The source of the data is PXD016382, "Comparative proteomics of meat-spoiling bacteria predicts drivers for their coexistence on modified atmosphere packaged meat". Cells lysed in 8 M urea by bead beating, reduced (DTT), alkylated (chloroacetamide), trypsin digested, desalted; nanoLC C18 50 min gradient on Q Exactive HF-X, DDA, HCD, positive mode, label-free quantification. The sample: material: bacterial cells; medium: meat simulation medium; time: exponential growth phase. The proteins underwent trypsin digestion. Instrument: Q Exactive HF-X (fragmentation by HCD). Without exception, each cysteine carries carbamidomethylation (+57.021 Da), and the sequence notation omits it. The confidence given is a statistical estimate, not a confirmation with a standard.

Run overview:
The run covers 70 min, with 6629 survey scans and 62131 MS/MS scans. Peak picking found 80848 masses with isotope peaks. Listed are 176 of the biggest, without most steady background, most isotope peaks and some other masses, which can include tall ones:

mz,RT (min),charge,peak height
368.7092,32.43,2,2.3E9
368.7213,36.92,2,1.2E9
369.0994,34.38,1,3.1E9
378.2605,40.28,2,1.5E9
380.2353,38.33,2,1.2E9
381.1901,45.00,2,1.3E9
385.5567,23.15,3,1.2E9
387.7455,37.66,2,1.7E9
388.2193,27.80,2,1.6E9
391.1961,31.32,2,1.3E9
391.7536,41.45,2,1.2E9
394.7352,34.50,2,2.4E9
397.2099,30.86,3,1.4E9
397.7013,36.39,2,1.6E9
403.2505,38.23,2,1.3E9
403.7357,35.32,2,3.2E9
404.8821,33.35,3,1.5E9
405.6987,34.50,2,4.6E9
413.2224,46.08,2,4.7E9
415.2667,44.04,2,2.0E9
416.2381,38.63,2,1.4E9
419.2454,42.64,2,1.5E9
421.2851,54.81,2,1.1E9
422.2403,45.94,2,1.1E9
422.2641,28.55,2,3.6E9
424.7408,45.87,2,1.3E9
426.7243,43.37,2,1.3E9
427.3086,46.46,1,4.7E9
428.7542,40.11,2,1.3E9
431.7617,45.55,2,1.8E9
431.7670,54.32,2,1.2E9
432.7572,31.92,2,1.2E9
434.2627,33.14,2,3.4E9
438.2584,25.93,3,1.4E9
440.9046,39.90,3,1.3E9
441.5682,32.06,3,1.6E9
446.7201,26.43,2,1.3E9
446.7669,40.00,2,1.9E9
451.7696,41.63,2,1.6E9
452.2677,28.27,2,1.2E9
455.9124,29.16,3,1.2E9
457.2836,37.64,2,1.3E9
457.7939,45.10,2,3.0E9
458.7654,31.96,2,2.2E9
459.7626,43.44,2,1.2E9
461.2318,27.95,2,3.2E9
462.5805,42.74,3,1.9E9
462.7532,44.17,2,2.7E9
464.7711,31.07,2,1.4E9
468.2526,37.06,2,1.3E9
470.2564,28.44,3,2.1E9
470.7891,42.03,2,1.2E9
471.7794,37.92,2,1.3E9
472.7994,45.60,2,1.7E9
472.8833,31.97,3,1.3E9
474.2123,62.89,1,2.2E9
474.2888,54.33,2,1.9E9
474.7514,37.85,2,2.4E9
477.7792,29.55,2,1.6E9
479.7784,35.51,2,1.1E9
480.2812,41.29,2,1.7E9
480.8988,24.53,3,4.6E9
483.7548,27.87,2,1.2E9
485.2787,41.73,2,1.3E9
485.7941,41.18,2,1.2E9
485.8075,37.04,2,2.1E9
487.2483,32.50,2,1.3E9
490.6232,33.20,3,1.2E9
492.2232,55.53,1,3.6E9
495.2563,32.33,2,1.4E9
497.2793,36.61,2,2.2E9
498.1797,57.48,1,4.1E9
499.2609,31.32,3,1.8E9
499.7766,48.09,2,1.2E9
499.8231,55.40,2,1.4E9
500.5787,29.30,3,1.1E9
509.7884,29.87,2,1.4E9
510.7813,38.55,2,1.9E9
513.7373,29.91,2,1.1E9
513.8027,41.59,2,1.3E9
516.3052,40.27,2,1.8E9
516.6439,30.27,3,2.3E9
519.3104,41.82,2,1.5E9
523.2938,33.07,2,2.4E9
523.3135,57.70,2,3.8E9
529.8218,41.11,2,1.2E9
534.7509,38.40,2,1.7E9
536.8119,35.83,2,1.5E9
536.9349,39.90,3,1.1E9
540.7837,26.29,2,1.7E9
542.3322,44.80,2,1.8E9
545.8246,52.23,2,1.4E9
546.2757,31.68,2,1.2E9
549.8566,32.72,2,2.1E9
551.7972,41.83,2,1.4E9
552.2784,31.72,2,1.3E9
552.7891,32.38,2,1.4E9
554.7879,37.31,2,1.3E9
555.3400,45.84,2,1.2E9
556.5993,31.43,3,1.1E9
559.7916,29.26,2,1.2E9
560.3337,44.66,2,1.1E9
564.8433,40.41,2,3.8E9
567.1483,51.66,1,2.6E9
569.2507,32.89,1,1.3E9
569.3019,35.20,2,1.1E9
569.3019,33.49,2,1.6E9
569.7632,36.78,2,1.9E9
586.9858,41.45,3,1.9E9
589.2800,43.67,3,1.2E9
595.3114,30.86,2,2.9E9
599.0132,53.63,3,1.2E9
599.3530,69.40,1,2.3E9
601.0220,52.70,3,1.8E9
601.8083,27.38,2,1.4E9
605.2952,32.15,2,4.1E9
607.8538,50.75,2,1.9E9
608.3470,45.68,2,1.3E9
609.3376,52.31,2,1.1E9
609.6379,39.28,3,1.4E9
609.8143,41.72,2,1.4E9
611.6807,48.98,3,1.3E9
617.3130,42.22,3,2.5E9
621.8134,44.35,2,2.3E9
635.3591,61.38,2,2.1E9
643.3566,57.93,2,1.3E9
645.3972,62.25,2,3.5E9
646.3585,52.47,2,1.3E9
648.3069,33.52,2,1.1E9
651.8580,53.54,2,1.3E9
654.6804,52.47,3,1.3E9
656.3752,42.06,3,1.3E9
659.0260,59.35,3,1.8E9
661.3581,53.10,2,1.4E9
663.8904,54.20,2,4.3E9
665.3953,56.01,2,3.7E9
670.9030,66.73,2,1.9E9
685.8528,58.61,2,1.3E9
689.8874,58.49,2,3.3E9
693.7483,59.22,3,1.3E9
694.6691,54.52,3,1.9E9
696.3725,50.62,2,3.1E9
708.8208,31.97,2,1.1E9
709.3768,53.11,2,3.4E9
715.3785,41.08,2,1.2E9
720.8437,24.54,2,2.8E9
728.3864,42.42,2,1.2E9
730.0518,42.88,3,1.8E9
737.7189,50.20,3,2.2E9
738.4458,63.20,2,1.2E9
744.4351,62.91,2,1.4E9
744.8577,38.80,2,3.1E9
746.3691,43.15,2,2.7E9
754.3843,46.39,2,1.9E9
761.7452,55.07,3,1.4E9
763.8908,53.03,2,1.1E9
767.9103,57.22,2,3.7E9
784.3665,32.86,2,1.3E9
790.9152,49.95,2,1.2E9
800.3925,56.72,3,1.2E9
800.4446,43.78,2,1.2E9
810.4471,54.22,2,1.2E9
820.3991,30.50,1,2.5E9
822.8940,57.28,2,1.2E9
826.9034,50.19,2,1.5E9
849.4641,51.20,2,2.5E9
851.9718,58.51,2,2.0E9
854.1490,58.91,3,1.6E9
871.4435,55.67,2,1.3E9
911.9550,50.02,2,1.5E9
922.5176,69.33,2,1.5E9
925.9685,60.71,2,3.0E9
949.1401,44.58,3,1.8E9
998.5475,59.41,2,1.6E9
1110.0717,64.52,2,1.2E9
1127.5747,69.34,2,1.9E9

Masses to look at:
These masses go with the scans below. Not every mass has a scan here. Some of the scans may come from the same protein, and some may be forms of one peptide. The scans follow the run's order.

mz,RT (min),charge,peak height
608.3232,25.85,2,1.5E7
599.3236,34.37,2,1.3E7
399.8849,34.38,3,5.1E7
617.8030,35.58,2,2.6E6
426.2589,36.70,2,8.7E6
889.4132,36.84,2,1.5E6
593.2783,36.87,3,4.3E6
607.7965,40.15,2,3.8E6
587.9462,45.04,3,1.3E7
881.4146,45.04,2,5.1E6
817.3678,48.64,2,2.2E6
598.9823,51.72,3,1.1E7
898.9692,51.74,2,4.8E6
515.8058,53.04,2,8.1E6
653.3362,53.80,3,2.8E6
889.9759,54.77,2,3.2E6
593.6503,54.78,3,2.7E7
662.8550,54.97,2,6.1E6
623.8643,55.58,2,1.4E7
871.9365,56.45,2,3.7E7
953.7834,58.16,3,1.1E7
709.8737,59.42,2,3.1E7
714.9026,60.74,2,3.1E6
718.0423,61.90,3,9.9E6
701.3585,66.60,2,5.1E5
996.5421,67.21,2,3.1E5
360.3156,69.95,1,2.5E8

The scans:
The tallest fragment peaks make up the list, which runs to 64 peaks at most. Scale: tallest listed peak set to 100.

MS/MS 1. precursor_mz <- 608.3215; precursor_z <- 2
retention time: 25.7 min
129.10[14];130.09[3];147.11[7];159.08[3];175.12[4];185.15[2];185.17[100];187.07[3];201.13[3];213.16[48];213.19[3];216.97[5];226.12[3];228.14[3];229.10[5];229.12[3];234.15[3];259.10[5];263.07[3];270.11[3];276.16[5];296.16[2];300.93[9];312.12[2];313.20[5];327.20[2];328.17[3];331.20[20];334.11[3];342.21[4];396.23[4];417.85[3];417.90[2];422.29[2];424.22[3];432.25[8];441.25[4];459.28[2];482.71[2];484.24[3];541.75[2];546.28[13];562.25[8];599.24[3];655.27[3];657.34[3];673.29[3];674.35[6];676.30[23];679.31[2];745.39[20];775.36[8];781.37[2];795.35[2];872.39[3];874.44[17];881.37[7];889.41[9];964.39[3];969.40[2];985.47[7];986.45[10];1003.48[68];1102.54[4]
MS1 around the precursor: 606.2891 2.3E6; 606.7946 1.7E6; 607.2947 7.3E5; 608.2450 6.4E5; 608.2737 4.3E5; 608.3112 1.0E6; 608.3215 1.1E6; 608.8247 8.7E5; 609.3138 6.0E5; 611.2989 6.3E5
Assignments: 129.10: y1-H2O; 130.09: y1-NH3; 147.11: y1; 185.17: a2; 201.13: VE-CO internal; 213.16: b2; 229.12: VE internal; 234.15: y2; 259.10: EE internal; 331.20: y3; 342.21: b3; 432.25: y4; 546.28: y5; 657.34: y6-NH3; 674.35: y6; 745.39: y7; 874.44: y8; 985.47: y9-H2O; 986.45: y9-NH3; 1003.48: y9; 1102.54: y10
Top hit: LVEEAQNTPSK - 0.99
Another precursor seems to contribute: VLNNVNGNDEK, charge 2, m/z 608.31; its peaks: 276.16: y2; 327.20: b3; 441.25: b4; 562.25: y5; 676.30: y6; 775.36: y7; 889.41: y8

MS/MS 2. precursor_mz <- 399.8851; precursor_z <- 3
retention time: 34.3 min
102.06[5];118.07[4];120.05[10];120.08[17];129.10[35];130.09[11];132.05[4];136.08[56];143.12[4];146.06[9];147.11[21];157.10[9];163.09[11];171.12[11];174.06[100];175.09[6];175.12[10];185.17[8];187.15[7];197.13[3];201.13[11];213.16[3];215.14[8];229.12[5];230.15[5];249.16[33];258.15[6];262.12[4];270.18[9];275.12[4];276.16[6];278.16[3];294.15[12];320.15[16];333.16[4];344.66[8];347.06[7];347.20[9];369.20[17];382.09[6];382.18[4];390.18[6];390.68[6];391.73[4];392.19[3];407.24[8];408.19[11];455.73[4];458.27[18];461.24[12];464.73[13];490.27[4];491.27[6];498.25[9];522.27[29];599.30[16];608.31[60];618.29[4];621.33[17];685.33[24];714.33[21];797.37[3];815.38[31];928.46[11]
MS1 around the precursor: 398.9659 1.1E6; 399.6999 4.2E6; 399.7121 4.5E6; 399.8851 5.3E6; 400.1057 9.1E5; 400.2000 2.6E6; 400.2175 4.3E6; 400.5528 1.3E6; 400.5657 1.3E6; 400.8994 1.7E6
Assignments: 102.06: immonium E; 143.12: a2; 171.12: b2; 175.12: y1; 270.18: b3; 369.20: y3; 408.19: y7 2+; 455.73: y8-H2O 2+; 464.73: y8 2+; 498.25: y4; 599.30: y5; 714.33: y6; 797.37: y7-H2O; 815.38: y7; 928.46: y8
Top hit: IGVLTDTEGHR - 0.99

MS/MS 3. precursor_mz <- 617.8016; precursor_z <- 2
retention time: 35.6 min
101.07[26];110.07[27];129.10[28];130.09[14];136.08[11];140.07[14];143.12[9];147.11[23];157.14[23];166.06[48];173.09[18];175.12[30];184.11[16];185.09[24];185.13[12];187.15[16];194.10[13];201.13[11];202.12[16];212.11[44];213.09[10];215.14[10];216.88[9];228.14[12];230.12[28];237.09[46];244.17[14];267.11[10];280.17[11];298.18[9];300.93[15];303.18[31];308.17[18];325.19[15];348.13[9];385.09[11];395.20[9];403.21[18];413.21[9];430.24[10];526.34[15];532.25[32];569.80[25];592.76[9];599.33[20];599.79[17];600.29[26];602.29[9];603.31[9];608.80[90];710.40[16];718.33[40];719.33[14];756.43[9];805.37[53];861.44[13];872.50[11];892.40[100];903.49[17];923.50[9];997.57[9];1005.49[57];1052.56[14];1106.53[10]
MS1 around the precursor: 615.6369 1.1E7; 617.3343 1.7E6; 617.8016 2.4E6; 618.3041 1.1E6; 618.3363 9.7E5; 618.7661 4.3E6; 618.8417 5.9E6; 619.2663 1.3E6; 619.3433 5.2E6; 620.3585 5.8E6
Assignments: 101.07: a1; 175.12: y1; 202.12: a2; 212.11: b2-H2O; 213.09: b2-NH3; 230.12: b2; 325.19: b3-H2O; 403.21: y3; 532.25: y4; 608.80: parent-H2O 2+; 718.33: y5; 805.37: y6; 892.40: y7; 1005.49: y8; 1106.53: y9
Top hit: QTISSWENNR - 0.99

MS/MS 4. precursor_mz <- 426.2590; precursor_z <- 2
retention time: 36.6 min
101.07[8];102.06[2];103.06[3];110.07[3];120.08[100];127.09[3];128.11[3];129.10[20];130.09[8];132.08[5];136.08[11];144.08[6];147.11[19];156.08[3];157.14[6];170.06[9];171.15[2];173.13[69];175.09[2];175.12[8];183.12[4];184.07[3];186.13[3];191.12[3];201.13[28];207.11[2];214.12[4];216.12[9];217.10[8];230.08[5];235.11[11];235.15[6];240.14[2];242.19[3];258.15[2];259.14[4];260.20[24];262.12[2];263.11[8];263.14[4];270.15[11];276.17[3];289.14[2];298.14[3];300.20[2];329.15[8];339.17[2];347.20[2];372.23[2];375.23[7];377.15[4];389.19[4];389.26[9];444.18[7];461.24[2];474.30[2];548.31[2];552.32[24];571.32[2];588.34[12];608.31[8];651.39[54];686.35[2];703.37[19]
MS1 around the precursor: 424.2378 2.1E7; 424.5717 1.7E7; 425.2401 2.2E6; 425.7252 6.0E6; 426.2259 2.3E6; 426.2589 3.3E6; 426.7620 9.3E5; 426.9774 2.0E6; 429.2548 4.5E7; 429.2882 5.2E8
Assignments: 136.08: immonium Y; 173.13: a2; 175.12: y1; 183.12: b2-H2O; 201.13: b2; 259.14: y2-NH3; 276.17: y2; 300.20: b3; 372.23: y3-NH3; 389.26: y3; 552.32: y4; 651.39: y5
Top hit: TVVYITR - 0.99
Another precursor seems to contribute: FDNVDIK, charge 2, m/z 425.73; its peaks: 147.11: y1; 260.20: y2; 263.11: b2; 375.23: y3; 377.15: b3; 474.30: y4; 588.34: y5; 703.37: y6

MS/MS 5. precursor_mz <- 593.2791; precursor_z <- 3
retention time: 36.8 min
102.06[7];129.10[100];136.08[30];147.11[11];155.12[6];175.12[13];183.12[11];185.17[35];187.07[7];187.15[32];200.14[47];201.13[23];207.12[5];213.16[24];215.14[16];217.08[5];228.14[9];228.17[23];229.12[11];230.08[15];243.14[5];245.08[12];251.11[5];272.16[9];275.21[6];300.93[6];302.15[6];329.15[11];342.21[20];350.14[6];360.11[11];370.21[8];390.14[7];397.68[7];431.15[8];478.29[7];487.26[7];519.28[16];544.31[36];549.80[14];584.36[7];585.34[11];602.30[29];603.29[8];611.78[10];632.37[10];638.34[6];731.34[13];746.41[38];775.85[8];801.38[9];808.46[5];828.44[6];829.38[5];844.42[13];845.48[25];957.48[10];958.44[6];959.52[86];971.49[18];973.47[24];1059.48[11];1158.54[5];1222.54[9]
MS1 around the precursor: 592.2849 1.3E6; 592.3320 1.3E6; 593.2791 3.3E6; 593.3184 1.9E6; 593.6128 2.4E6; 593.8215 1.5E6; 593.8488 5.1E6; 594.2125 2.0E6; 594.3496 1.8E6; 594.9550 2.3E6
Assignments: 102.06: immonium E; 129.10: y1-H2O; 136.08: immonium Y; 147.11: y1; 200.14: a2; 228.14: b2; 275.21: y2; 519.28: y4; 611.78: y9 2+; 775.85: y12 2+; 829.38: y6; 1059.48: y8; 1158.54: y9-CH4SO; 1222.54: y9
Top hit: NLNDVYTEM[Oxidation]YDEKK - 0.99
Another precursor seems to contribute: IVEIEPSENR, charge 2, m/z 593.32; its peaks: 175.12: y1; 213.16: b2; 602.30: y5; 731.34: y6; 844.42: y7; 973.47: y8

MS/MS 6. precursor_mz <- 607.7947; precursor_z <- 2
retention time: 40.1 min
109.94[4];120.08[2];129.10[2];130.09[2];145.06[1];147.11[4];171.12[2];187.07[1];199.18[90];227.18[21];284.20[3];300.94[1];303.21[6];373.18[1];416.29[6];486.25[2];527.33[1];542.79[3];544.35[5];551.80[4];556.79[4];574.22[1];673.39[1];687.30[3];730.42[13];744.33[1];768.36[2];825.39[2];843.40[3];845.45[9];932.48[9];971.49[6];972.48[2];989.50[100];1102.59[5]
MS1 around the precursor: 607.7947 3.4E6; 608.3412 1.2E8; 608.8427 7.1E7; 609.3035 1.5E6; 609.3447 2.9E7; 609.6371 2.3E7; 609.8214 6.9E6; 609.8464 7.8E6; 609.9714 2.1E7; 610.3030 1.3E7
Assignments: 120.08: immonium F; 130.09: y1-NH3; 147.11: y1; 187.07: b2; 768.36: y6
Top hit: EGFIDTYQNK - 0.90

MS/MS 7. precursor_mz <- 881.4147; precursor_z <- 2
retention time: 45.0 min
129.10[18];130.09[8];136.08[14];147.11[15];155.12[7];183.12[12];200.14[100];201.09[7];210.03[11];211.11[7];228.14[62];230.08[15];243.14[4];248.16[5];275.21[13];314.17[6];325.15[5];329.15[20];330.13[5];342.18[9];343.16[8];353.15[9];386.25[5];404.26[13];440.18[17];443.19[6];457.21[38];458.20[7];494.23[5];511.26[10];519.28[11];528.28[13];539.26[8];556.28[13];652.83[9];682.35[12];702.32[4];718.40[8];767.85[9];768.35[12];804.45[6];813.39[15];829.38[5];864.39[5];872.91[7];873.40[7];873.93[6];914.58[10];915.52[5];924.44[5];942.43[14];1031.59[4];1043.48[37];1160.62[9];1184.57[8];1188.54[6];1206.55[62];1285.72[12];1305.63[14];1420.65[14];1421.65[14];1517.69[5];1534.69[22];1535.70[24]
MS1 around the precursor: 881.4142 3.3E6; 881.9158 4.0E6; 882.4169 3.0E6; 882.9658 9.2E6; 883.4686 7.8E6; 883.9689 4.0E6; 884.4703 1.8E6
Against scan 5, the neutral mass is about 16.00 Da lighter. The peaks in common include scan 5's b2, y1, y2 and y4. Moved by the same mass, divided by the ion's charge: scan 5's y6 to 813.39, y8 to 1043.48, y9 to 1206.55, y12 2+ to 767.85.
Assignments: 129.10: y1-H2O; 130.09: y1-NH3; 136.08: immonium Y; 147.11: y1; 200.14: a2; 211.11: b2-NH3; 228.14: b2; 230.08: ND internal; 275.21: y2; 325.15: b3-NH3; 329.15: NDV internal; 342.18: b3; 343.16: LND internal; 386.25: y3-H2O; 404.26: y3; 440.18: b4-NH3; 457.21: b4; 519.28: y4; 528.28: a5; 539.26: b5-NH3; 556.28: b5; 682.35: y5; 702.32: b6-NH3; 767.85: y12 2+; 768.35: y12 2+ M+1; 813.39: y6; 872.91: parent-NH3 2+; 942.43: y7; 1043.48: y8; 1188.54: y9-H2O; 1206.55: y9; 1305.63: y10; 1420.65: y11; 1421.65: y11 M+1; 1534.69: y12; 1535.70: y12 M+1
Top hit: NLNDVYTEMYDEKK - 0.99

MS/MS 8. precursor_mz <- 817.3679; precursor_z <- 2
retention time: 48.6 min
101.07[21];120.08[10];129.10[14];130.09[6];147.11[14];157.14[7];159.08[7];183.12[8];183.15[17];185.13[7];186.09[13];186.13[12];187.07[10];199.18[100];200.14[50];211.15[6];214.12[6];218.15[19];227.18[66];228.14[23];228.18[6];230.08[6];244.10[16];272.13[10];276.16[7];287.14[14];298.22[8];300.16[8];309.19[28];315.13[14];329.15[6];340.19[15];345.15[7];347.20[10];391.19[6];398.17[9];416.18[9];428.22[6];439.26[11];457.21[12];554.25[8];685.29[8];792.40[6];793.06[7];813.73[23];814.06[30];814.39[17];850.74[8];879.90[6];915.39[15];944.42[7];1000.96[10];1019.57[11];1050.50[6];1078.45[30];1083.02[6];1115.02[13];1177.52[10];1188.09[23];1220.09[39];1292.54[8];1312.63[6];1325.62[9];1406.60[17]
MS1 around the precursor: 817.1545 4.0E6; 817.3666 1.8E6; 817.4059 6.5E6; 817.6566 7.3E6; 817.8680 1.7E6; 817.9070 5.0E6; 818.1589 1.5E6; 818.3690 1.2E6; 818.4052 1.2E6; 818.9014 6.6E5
Compared with scan 7, this peptide measures about 128.09 Da lighter. The peaks in common include that scan's b2, b4 and y1. Moved by the same mass: that scan's y3 to 276.16 (y2 here), y4 to 391.19 (y3 here), y5 to 554.25 (y4 here), y6 to 685.29 (y5 here), y8 to 915.39 (y7 here).
Assignments: 129.10: y1-H2O; 130.09: y1-NH3; 147.11: y1; 200.14: a2; 228.14: b2; 276.16: y2; 329.15: NDV internal; 391.19: y3; 457.21: b4; 554.25: y4; 685.29: y5; 915.39: y7; 1078.45: y8; 1177.52: y9; 1292.54: y10; 1406.60: y11
Top hit: NLNDVYTEMYDEK - 0.99

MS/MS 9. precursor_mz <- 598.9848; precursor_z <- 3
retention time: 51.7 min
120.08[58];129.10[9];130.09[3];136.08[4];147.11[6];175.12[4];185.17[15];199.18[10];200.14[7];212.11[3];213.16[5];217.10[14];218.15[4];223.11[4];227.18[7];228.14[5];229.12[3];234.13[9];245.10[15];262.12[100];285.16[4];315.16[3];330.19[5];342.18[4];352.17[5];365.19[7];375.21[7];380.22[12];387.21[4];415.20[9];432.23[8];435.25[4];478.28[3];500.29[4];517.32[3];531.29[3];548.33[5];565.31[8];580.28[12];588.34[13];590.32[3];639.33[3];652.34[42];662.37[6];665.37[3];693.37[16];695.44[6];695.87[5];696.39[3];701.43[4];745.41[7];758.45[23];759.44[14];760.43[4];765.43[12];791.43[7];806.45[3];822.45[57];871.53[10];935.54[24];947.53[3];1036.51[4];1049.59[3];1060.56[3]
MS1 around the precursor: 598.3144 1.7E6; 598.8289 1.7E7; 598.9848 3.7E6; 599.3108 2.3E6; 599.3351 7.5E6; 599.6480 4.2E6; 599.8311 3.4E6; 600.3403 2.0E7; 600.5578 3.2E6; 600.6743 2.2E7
Assignments: 175.12: y1; 352.17: b3; 380.22: y6 2+; 435.25: y3; 548.33: y4; 580.28: b5; 662.37: y5; 665.37: a6; 693.37: b6; 806.45: b7; 1036.51: b9
Top hit: VDHLDIIDDPNIM[Oxidation]IR - 0.90
Another precursor seems to contribute: FNIGISSLM[Oxidation]AK, charge 2, m/z 598.83; its peaks: 147.11: y1; 218.15: y2; 262.12: b2; 365.19: y3; 375.21: b3; 432.23: b4; 478.28: y4; 565.31: y5; 652.34: y6; 765.43: y7; 822.45: y8; 935.54: y9

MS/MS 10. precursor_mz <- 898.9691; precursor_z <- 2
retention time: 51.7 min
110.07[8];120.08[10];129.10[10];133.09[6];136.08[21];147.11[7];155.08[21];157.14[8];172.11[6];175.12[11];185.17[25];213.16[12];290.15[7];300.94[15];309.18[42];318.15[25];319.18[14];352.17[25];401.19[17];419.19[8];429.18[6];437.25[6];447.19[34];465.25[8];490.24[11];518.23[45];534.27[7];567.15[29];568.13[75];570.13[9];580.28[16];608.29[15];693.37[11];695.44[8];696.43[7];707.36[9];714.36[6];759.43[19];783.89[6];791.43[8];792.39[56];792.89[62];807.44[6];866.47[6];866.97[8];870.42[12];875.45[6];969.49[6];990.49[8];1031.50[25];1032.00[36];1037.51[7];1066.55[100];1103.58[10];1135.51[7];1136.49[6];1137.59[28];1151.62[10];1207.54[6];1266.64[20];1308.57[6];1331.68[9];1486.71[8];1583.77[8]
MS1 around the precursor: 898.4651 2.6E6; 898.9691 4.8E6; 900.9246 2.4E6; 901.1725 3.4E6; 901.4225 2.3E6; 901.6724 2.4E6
Assignments: 110.07: immonium H; 175.12: y1; 352.17: b3; 437.25: a4; 465.25: b4; 580.28: b5; 693.37: b6; 759.43: y6
Top hit: VDHLDIIDDPNIM[Oxidation]IR via the M+2 peak - 0.60; or other - 0.40

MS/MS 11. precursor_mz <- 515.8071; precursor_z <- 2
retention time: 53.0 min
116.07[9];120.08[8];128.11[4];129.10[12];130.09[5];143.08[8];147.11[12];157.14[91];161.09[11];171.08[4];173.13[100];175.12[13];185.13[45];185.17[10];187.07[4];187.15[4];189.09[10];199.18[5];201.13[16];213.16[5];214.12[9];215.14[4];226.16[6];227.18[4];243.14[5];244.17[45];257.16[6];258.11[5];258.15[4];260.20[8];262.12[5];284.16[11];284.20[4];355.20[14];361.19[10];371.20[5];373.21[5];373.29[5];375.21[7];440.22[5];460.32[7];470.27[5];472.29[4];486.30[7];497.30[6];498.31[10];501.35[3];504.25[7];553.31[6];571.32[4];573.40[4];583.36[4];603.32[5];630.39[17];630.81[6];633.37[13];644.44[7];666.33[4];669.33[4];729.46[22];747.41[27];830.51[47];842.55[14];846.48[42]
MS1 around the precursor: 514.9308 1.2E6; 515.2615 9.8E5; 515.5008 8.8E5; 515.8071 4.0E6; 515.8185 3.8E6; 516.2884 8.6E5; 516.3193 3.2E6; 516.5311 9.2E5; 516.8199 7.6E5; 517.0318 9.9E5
Assignments: 120.08: immonium F; 129.10: y1-H2O; 130.09: y1-NH3; 147.11: y1; 157.14: a2; 185.13: b2; 226.16: y2-H2O; 244.17: y2; 284.20: b3; 355.20: y3-H2O; 361.19: VNF internal; 373.21: y3; 375.21: NFL internal; 486.30: y4; 504.25: NFLE internal; 633.37: y5; 747.41: y6; 846.48: y7
Top hit: AIVNFLEPK - 0.99
Another precursor seems to contribute: SIGEAISILK, charge 2, m/z 515.82; its peaks: 201.13: b2; 258.15: b3; 260.20: y2; 373.29: y3; 460.32: y4; 571.32: b6; 573.40: y5; 644.44: y6; 830.51: y8

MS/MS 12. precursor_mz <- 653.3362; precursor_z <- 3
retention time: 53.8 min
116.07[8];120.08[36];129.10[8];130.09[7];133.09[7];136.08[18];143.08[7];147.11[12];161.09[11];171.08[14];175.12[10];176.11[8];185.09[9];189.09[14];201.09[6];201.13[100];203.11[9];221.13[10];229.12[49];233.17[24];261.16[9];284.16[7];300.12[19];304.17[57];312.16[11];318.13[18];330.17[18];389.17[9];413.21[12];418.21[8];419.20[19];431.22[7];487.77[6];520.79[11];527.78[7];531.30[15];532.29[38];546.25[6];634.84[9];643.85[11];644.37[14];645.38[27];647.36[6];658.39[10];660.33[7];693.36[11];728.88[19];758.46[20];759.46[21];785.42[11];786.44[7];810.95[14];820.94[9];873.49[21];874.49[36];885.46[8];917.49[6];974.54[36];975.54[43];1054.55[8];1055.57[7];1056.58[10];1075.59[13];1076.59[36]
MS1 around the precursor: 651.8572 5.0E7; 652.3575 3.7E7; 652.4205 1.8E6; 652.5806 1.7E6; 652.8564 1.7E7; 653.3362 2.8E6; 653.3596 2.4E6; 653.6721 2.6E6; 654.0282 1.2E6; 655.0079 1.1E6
Assignments: 129.10: y1-H2O; 130.09: y1-NH3; 147.11: y1; 161.09: a2; 171.08: b2-H2O; 189.09: b2; 300.12: b3-H2O; 318.13: b3; 389.17: b4; 527.78: y9 2+; 658.39: y6; 660.33: b7; 693.36: y12 2+; 728.88: y13 2+; 785.42: y14 2+; 786.44: y7; 820.94: y15 2+; 885.46: y16 2+; 917.49: y8; 1054.55: y9
Top hit: STEAIASLMHMQPETALK - 0.99
Another precursor seems to contribute: DLTTDLIINER, charge 2, m/z 651.86; its peaks: 229.12: b2; 304.17: y2; 330.17: b3; 418.21: y3; 431.22: b4; 531.30: y4; 546.25: b5

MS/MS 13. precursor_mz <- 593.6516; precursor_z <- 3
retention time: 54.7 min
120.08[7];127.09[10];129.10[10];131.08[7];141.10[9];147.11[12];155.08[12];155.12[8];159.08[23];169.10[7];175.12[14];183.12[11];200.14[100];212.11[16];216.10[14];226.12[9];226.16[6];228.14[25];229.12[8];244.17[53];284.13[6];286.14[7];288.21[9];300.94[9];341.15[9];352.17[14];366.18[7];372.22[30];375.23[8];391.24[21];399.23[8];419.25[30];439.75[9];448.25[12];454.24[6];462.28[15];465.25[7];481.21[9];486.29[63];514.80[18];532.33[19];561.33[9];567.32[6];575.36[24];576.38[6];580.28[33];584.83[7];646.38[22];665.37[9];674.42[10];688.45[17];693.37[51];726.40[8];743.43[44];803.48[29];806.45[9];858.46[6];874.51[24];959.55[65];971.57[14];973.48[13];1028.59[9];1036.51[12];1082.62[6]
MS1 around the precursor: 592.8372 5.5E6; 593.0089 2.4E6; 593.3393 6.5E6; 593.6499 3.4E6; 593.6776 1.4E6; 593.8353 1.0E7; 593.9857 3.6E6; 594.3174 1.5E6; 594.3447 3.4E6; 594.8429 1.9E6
Relative to scan 9, this peptide measures about 16.00 Da lighter. Recurring here: scan 9's b3, b5, b6, b7, b9 and y1. Moved by the same mass, divided by the ion's charge: scan 9's y3 to 419.25, y4 to 532.33, y5 to 646.38, y6 2+ to 372.22.
Assignments: 175.12: y1; 288.21: y2; 352.17: b3; 366.18: DHL internal; 372.22: y6 2+; 419.25: y3; 465.25: b4; 481.21: DHLD internal; 532.33: y4; 580.28: b5; 646.38: y5; 665.37: a6; 693.37: b6; 726.40: y6-NH3; 743.43: y6; 806.45: b7; 858.46: y7; 973.48: y8; 1036.51: b9
Top hit: VDHLDIIDDPNIMIR - 0.99
Another precursor seems to contribute: TGGPADILAFPK, charge 2, m/z 593.84; its peaks: 147.11: y1; 159.08: b2; 216.10: b3; 244.17: y2; 391.24: y3; 462.28: y4; 575.36: y5; 688.45: y6; 803.48: y7; 874.51: y8; 971.57: y9; 1028.59: y10

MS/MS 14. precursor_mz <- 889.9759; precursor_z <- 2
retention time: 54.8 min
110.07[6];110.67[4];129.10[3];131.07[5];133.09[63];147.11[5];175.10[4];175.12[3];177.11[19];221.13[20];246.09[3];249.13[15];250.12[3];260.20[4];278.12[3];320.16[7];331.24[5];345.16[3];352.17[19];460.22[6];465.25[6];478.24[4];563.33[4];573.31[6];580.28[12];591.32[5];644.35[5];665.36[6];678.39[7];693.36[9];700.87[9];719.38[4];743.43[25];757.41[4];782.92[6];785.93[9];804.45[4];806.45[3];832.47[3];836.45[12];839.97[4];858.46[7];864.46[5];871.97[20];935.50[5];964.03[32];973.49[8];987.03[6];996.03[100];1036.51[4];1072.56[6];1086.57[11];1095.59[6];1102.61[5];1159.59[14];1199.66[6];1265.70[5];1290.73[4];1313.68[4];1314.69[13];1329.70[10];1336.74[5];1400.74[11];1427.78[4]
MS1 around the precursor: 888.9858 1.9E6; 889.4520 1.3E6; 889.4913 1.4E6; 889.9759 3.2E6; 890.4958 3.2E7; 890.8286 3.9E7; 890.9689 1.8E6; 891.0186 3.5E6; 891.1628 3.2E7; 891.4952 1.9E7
The same neutral mass as scan 13, in a different charge state and at about the same time. Recurring here: scan 13's b5, b6, b7, b9, y1, y6, y7 and y8.
Assignments: 110.07: immonium H; 175.12: y1; 352.17: b3; 465.25: b4; 580.28: b5; 693.36: b6; 743.43: y6; 782.92: y13 2+; 806.45: b7; 858.46: y7; 973.49: y8; 1036.51: b9; 1086.57: y9; 1199.66: y10; 1314.69: y11; 1427.78: y12
Top hit: VDHLDIIDDPNIMIR - 0.99

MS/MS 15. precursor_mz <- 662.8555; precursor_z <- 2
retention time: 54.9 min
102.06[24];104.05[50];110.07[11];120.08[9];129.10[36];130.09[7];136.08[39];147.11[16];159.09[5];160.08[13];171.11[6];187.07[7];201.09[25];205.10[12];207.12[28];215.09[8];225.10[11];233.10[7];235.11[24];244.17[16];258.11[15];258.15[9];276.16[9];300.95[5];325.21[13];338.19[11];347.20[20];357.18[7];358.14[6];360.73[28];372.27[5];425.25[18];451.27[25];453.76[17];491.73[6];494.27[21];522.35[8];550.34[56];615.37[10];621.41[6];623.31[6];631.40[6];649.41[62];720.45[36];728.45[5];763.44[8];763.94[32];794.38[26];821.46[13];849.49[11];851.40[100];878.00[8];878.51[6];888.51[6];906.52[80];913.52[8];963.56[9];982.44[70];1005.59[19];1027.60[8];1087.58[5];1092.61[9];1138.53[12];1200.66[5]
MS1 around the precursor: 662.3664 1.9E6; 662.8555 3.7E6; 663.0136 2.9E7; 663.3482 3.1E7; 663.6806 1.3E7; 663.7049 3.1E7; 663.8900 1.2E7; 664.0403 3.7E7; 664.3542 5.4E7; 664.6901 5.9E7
Assignments: 102.06: immonium E; 104.05: immonium M; 120.08: immonium F; 129.10: y1-H2O; 130.09: y1-NH3; 147.11: y1; 205.10: a2; 215.09: b2-H2O; 233.10: b2; 763.44: y6; 963.56: y8; 1092.61: y9
Top hit: MTESIDLQFIK - 0.90

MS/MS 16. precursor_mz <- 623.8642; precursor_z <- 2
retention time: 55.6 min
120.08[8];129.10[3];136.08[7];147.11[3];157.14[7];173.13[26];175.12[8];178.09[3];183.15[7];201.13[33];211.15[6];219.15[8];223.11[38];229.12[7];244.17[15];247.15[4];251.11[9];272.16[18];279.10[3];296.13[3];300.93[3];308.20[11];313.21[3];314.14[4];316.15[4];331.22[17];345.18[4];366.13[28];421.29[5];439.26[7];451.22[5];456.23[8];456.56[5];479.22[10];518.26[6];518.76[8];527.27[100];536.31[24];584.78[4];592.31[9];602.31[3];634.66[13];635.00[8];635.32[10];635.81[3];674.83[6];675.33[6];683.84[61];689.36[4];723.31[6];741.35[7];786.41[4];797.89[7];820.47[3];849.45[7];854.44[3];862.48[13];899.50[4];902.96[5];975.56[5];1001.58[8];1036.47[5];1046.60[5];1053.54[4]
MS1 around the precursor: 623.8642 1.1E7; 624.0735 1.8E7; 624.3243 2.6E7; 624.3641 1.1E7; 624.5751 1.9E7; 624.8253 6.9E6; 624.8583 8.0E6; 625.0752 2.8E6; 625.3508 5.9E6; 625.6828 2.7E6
Assignments: 120.08: immonium F; 129.10: y1-H2O; 147.11: y1; 173.13: a2; 201.13: b2; 244.17: y2; 272.16: b3; 862.48: y8; 975.56: y9; 1046.60: y10
Top hit: SLAIGDSIFVPK - 0.90

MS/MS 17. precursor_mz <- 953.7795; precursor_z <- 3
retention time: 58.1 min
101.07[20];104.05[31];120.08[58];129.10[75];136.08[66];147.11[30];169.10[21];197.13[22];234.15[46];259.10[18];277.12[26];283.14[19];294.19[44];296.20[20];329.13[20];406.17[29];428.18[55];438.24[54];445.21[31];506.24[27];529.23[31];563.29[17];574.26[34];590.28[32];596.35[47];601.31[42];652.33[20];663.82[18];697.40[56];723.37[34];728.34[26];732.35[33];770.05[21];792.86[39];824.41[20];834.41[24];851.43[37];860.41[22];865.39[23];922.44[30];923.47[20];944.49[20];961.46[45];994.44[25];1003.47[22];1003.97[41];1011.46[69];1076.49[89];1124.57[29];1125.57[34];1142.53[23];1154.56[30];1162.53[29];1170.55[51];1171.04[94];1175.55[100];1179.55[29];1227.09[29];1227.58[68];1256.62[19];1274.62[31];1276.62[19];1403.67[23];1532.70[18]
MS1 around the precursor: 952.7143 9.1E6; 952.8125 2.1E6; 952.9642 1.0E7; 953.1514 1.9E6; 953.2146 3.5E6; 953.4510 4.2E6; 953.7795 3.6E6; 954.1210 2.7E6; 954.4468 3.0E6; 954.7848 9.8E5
Assignments: 101.07: a1; 104.05: immonium M; 120.08: immonium F; 129.10: y1-H2O; 136.08: immonium Y; 147.11: y1; 169.10: PA internal; 234.15: y2; 259.10: EE internal; 277.12: FE internal; 329.13: CPA internal; 406.17: FEE internal; 438.24: y4; 445.21: PAFE internal; 506.24: b8 2+; 574.26: PAFEE internal; 590.28: b10 2+; 601.31: y5; 652.33: b5; 663.82: b11 2+; 723.37: b6; 728.34: b12 2+; 732.35: y6; 792.86: b13 2+; 834.41: b7-NH3; 851.43: b7; 860.41: y7; 961.46: y8; 994.44: b8-NH3; 1011.46: b8; 1076.49: y9; 1162.53: b10-NH3; 1175.55: y10; 1179.55: b10; 1256.62: y11-H2O; 1274.62: y11; 1403.67: y12; 1532.70: y13
Top hit: QHLCLAQCPAFEEVVDTQMYGFSK via the M+1 peak - 0.99

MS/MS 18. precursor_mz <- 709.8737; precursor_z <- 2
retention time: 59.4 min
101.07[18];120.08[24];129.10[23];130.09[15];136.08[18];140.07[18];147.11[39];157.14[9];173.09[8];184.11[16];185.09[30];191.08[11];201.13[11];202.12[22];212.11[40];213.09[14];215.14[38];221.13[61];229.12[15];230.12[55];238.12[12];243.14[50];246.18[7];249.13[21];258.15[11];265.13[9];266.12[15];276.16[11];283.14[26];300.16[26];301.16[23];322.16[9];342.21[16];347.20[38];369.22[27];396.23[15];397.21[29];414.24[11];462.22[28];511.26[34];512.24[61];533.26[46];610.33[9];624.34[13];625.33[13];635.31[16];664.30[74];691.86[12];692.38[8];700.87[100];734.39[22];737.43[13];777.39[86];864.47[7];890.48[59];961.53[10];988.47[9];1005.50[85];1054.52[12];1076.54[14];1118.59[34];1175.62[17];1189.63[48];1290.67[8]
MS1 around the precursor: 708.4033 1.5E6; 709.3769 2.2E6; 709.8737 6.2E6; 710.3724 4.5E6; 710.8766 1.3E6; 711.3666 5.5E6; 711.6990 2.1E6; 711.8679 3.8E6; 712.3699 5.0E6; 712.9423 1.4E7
Assignments: 101.07: a1; 129.10: y1-H2O; 130.09: y1-NH3; 147.11: y1; 173.09: TA internal; 201.13: LD-CO internal; 202.12: a2; 212.11: b2-H2O; 213.09: b2-NH3; 229.12: LD internal; 230.12: b2; 258.15: y2-H2O; 276.16: y2; 283.14: b3-H2O; 300.16: ALD internal; 301.16: b3; 342.21: LDI internal; 347.20: y3; 396.23: b4-H2O; 397.21: b4-NH3; 414.24: b4; 462.22: y4; 511.26: b5-H2O; 512.24: b5-NH3; 533.26: y5; 624.34: b6-H2O; 625.33: b6-NH3; 664.30: y6; 700.87: parent-H2O 2+; 737.43: b7-H2O; 777.39: y7; 890.48: y8; 988.47: y9-NH3; 1005.50: y9; 1118.59: y10; 1189.63: y11; 1290.67: y12
Top hit: QTALDILMADAEK - 0.99

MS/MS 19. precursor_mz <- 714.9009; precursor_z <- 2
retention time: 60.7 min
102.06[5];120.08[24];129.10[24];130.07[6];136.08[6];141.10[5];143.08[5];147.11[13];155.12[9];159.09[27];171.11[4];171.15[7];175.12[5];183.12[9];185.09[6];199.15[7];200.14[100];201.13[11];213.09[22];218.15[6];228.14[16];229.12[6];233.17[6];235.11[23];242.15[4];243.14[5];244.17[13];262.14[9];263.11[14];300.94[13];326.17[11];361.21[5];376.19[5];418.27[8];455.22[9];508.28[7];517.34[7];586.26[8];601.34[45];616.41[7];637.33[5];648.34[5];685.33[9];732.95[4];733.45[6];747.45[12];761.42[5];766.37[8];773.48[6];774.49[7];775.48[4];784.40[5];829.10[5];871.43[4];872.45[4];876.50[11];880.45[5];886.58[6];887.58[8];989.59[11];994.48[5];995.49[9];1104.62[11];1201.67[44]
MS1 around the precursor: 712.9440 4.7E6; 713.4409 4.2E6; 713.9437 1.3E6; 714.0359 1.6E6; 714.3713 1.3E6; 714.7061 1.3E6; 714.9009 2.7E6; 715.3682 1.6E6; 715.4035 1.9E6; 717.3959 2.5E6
Assignments: 102.06: immonium E; 129.10: y1-H2O; 147.11: y1; 171.15: VV-CO internal; 185.09: PD-CO internal; 199.15: VV internal; 200.14: a2; 201.13: y2-NH3; 213.09: PD internal; 218.15: y2; 228.14: b2; 229.12: DL internal; 243.14: LE internal; 326.17: IPD internal; 418.27: y4; 455.22: PDLE internal; 517.34: y5; 586.26: PDLEM internal; 601.34: y11 2+; 616.41: y6; 685.33: PDLEMV internal; 747.45: y7; 876.50: y8; 989.59: y9; 1104.62: y10; 1201.67: y11
Top hit: NIPDLEMVVSIAK - 0.99
Another precursor seems to contribute: DFIKPGITSWDIEEFVDK, charge 3, m/z 713.70; its peaks: 262.14: y2; 263.11: b2; 361.21: y3; 376.19: b3; 508.28: y4; 637.33: y5; 766.37: y6

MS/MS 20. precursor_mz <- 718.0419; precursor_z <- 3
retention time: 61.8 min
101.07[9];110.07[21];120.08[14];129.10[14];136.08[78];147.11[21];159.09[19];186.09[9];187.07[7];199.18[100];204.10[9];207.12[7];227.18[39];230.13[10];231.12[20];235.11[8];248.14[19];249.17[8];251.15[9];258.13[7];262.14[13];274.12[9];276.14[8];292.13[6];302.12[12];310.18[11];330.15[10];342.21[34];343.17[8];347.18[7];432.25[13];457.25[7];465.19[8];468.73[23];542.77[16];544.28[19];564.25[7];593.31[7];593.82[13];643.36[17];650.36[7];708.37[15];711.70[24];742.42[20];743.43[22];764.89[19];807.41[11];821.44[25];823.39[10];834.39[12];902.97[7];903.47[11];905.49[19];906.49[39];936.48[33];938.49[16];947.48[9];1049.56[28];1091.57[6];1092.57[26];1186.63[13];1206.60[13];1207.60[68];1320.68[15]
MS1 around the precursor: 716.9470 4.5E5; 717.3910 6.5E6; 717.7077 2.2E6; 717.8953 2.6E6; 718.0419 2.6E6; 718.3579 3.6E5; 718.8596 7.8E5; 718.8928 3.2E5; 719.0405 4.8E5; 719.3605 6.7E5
Assignments: 110.07: immonium H; 120.08: immonium F; 136.08: immonium Y; 147.11: y1; 330.15: b3-H2O; 593.82: y10 2+; 650.36: y11 2+; 764.89: y13 2+; 821.44: y14 2+; 902.97: y15 2+; 903.47: y15 2+ M+1; 936.48: y8; 938.49: y16 2+; 1049.56: y9; 1186.63: y10
Top hit: EFAYINDLHILEFATVEK - 0.50; or other - 0.50

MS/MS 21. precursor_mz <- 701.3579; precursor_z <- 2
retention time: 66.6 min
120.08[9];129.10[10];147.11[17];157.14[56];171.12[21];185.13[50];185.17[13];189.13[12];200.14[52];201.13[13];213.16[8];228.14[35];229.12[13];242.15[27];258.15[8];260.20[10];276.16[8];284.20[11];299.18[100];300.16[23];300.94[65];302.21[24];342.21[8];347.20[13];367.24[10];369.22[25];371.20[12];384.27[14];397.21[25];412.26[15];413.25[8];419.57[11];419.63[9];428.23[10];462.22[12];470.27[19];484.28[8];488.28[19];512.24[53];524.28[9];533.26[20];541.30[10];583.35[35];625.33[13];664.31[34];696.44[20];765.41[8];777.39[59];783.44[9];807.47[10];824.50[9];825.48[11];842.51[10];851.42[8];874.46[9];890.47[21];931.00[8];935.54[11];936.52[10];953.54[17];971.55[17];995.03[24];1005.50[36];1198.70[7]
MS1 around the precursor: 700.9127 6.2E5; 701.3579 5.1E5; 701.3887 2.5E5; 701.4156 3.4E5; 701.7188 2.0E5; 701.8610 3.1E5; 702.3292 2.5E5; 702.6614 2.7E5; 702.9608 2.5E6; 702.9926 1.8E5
Compared with scan 18, the neutral mass is about 17.03 Da lighter. Shared peaks include that scan's y2, y3, y4, y5, y6, y7, y8 and y9. Moved by the same mass: that scan's b4 to 397.21.
Assignments: 129.10: y1-H2O; 147.11: y1; 258.15: y2-H2O; 276.16: y2; 300.16: ALD internal; 342.21: LDI internal; 347.20: y3; 369.22: a4; 397.21: b4; 413.25: ALDI internal; 462.22: y4; 512.24: b5; 533.26: y5; 625.33: b6; 664.31: y6; 777.39: y7; 890.47: y8; 1005.50: y9
Top hit: [Gln->pyro-Glu]-QTALDILMADAEK - 0.99

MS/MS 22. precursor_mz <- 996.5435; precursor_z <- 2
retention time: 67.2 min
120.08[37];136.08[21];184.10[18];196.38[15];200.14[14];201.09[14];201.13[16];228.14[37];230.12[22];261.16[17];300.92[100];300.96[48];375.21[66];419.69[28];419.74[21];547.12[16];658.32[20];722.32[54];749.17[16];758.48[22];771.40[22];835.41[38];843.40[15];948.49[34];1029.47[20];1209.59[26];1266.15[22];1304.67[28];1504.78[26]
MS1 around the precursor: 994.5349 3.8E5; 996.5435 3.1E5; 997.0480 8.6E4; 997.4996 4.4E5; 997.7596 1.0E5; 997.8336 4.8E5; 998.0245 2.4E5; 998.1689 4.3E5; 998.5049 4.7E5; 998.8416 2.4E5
Assignments: 120.08: immonium F; 261.16: b2; 375.21: b3; 658.32: y6-CH4SO; 722.32: y6; 835.41: y7; 948.49: y8; 1304.67: y11; 1504.78: y13
Top hit: LFNISLDQLILGDDIM[Oxidation]R - 0.90

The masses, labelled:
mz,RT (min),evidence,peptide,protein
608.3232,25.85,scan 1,LVEEAQNTPSK,Heavy metal translocating P-type ATPase (A0AAW9K223)
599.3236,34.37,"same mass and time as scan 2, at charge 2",IGVLTDTEGHR,YlaN family protein (A0AAW9JXJ4)
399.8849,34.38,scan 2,IGVLTDTEGHR,YlaN family protein (A0AAW9JXJ4)
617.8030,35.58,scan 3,QTISSWENNR,DUF3955 domain-containing protein (A0AAW9JZG4)
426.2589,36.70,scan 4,TVVYITR,Heavy metal translocating P-type ATPase (A0AAW9K223)
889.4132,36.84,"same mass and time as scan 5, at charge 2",NLNDVYTEM[Oxidation]YDEKK,YlaN family protein (A0AAW9JXJ4)
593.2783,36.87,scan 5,NLNDVYTEM[Oxidation]YDEKK,YlaN family protein (A0AAW9JXJ4)
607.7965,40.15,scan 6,EGFIDTYQNK,Heavy metal translocating P-type ATPase (A0AAW9K223)
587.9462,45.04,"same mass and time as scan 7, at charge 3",NLNDVYTEMYDEKK,YlaN family protein (A0AAW9JXJ4)
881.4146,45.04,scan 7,NLNDVYTEMYDEKK,YlaN family protein (A0AAW9JXJ4)
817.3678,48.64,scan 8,NLNDVYTEMYDEK,YlaN family protein (A0AAW9JXJ4)
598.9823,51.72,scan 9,VDHLDIIDDPNIM[Oxidation]IR,acylphosphatase (A0AAW9JSR4)
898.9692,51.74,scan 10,VDHLDIIDDPNIM[Oxidation]IR via the M+2 peak (uncertain),"acylphosphatase (A0AAW9JSR4), if the peptide is right"
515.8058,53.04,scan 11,AIVNFLEPK,Heavy metal translocating P-type ATPase (A0AAW9K223)
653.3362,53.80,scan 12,STEAIASLMHMQPETALK,Heavy metal translocating P-type ATPase (A0AAW9K223)
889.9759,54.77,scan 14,VDHLDIIDDPNIMIR,acylphosphatase (A0AAW9JSR4)
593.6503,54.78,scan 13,VDHLDIIDDPNIMIR,acylphosphatase (A0AAW9JSR4)
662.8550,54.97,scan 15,MTESIDLQFIK,Heavy metal translocating P-type ATPase (A0AAW9K223)
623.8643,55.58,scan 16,SLAIGDSIFVPK,Heavy metal translocating P-type ATPase (A0AAW9K223)
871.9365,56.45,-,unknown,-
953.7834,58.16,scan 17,QHLCLAQCPAFEEVVDTQMYGFSK via the M+1 peak,YlaN family protein (A0AAW9JXJ4)
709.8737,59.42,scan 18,QTALDILMADAEK,YlaN family protein (A0AAW9JXJ4)
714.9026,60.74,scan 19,NIPDLEMVVSIAK,DUF3955 domain-containing protein (A0AAW9JZG4)
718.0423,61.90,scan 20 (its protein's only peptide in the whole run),EFAYINDLHILEFATVEK (only a guess),"minC, if the peptide is right (rests on one peptide)"
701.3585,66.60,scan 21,[Gln->pyro-Glu]-QTALDILMADAEK,YlaN family protein (A0AAW9JXJ4)
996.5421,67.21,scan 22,LFNISLDQLILGDDIM[Oxidation]R,DUF3955 domain-containing protein (A0AAW9JZG4)
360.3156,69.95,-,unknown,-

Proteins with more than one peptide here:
- Scans 1, 4, 6, 11, 12, 15 and 16: 7 peptides of Heavy metal translocating P-type ATPase (RAK27_01785, A0AAW9K223). These scans cover residues 53-62, 107-124, 138-149, 216-226, 364-383 and 430-436 of its 648 residues.
- Scans 2, 5, 7, 8, 17, 18 and 21: 5 peptides of YlaN family protein (RAK27_16795, A0AAW9JXJ4). These scans cover residues 8-20, 30-53, 61-71 and 79-92 of its 95 residues.
- Scans 3, 19 and 22: 3 peptides of DUF3955 domain-containing protein (RAK27_10060, A0AAW9JZG4). These scans cover residues 30-69 of its 146 residues.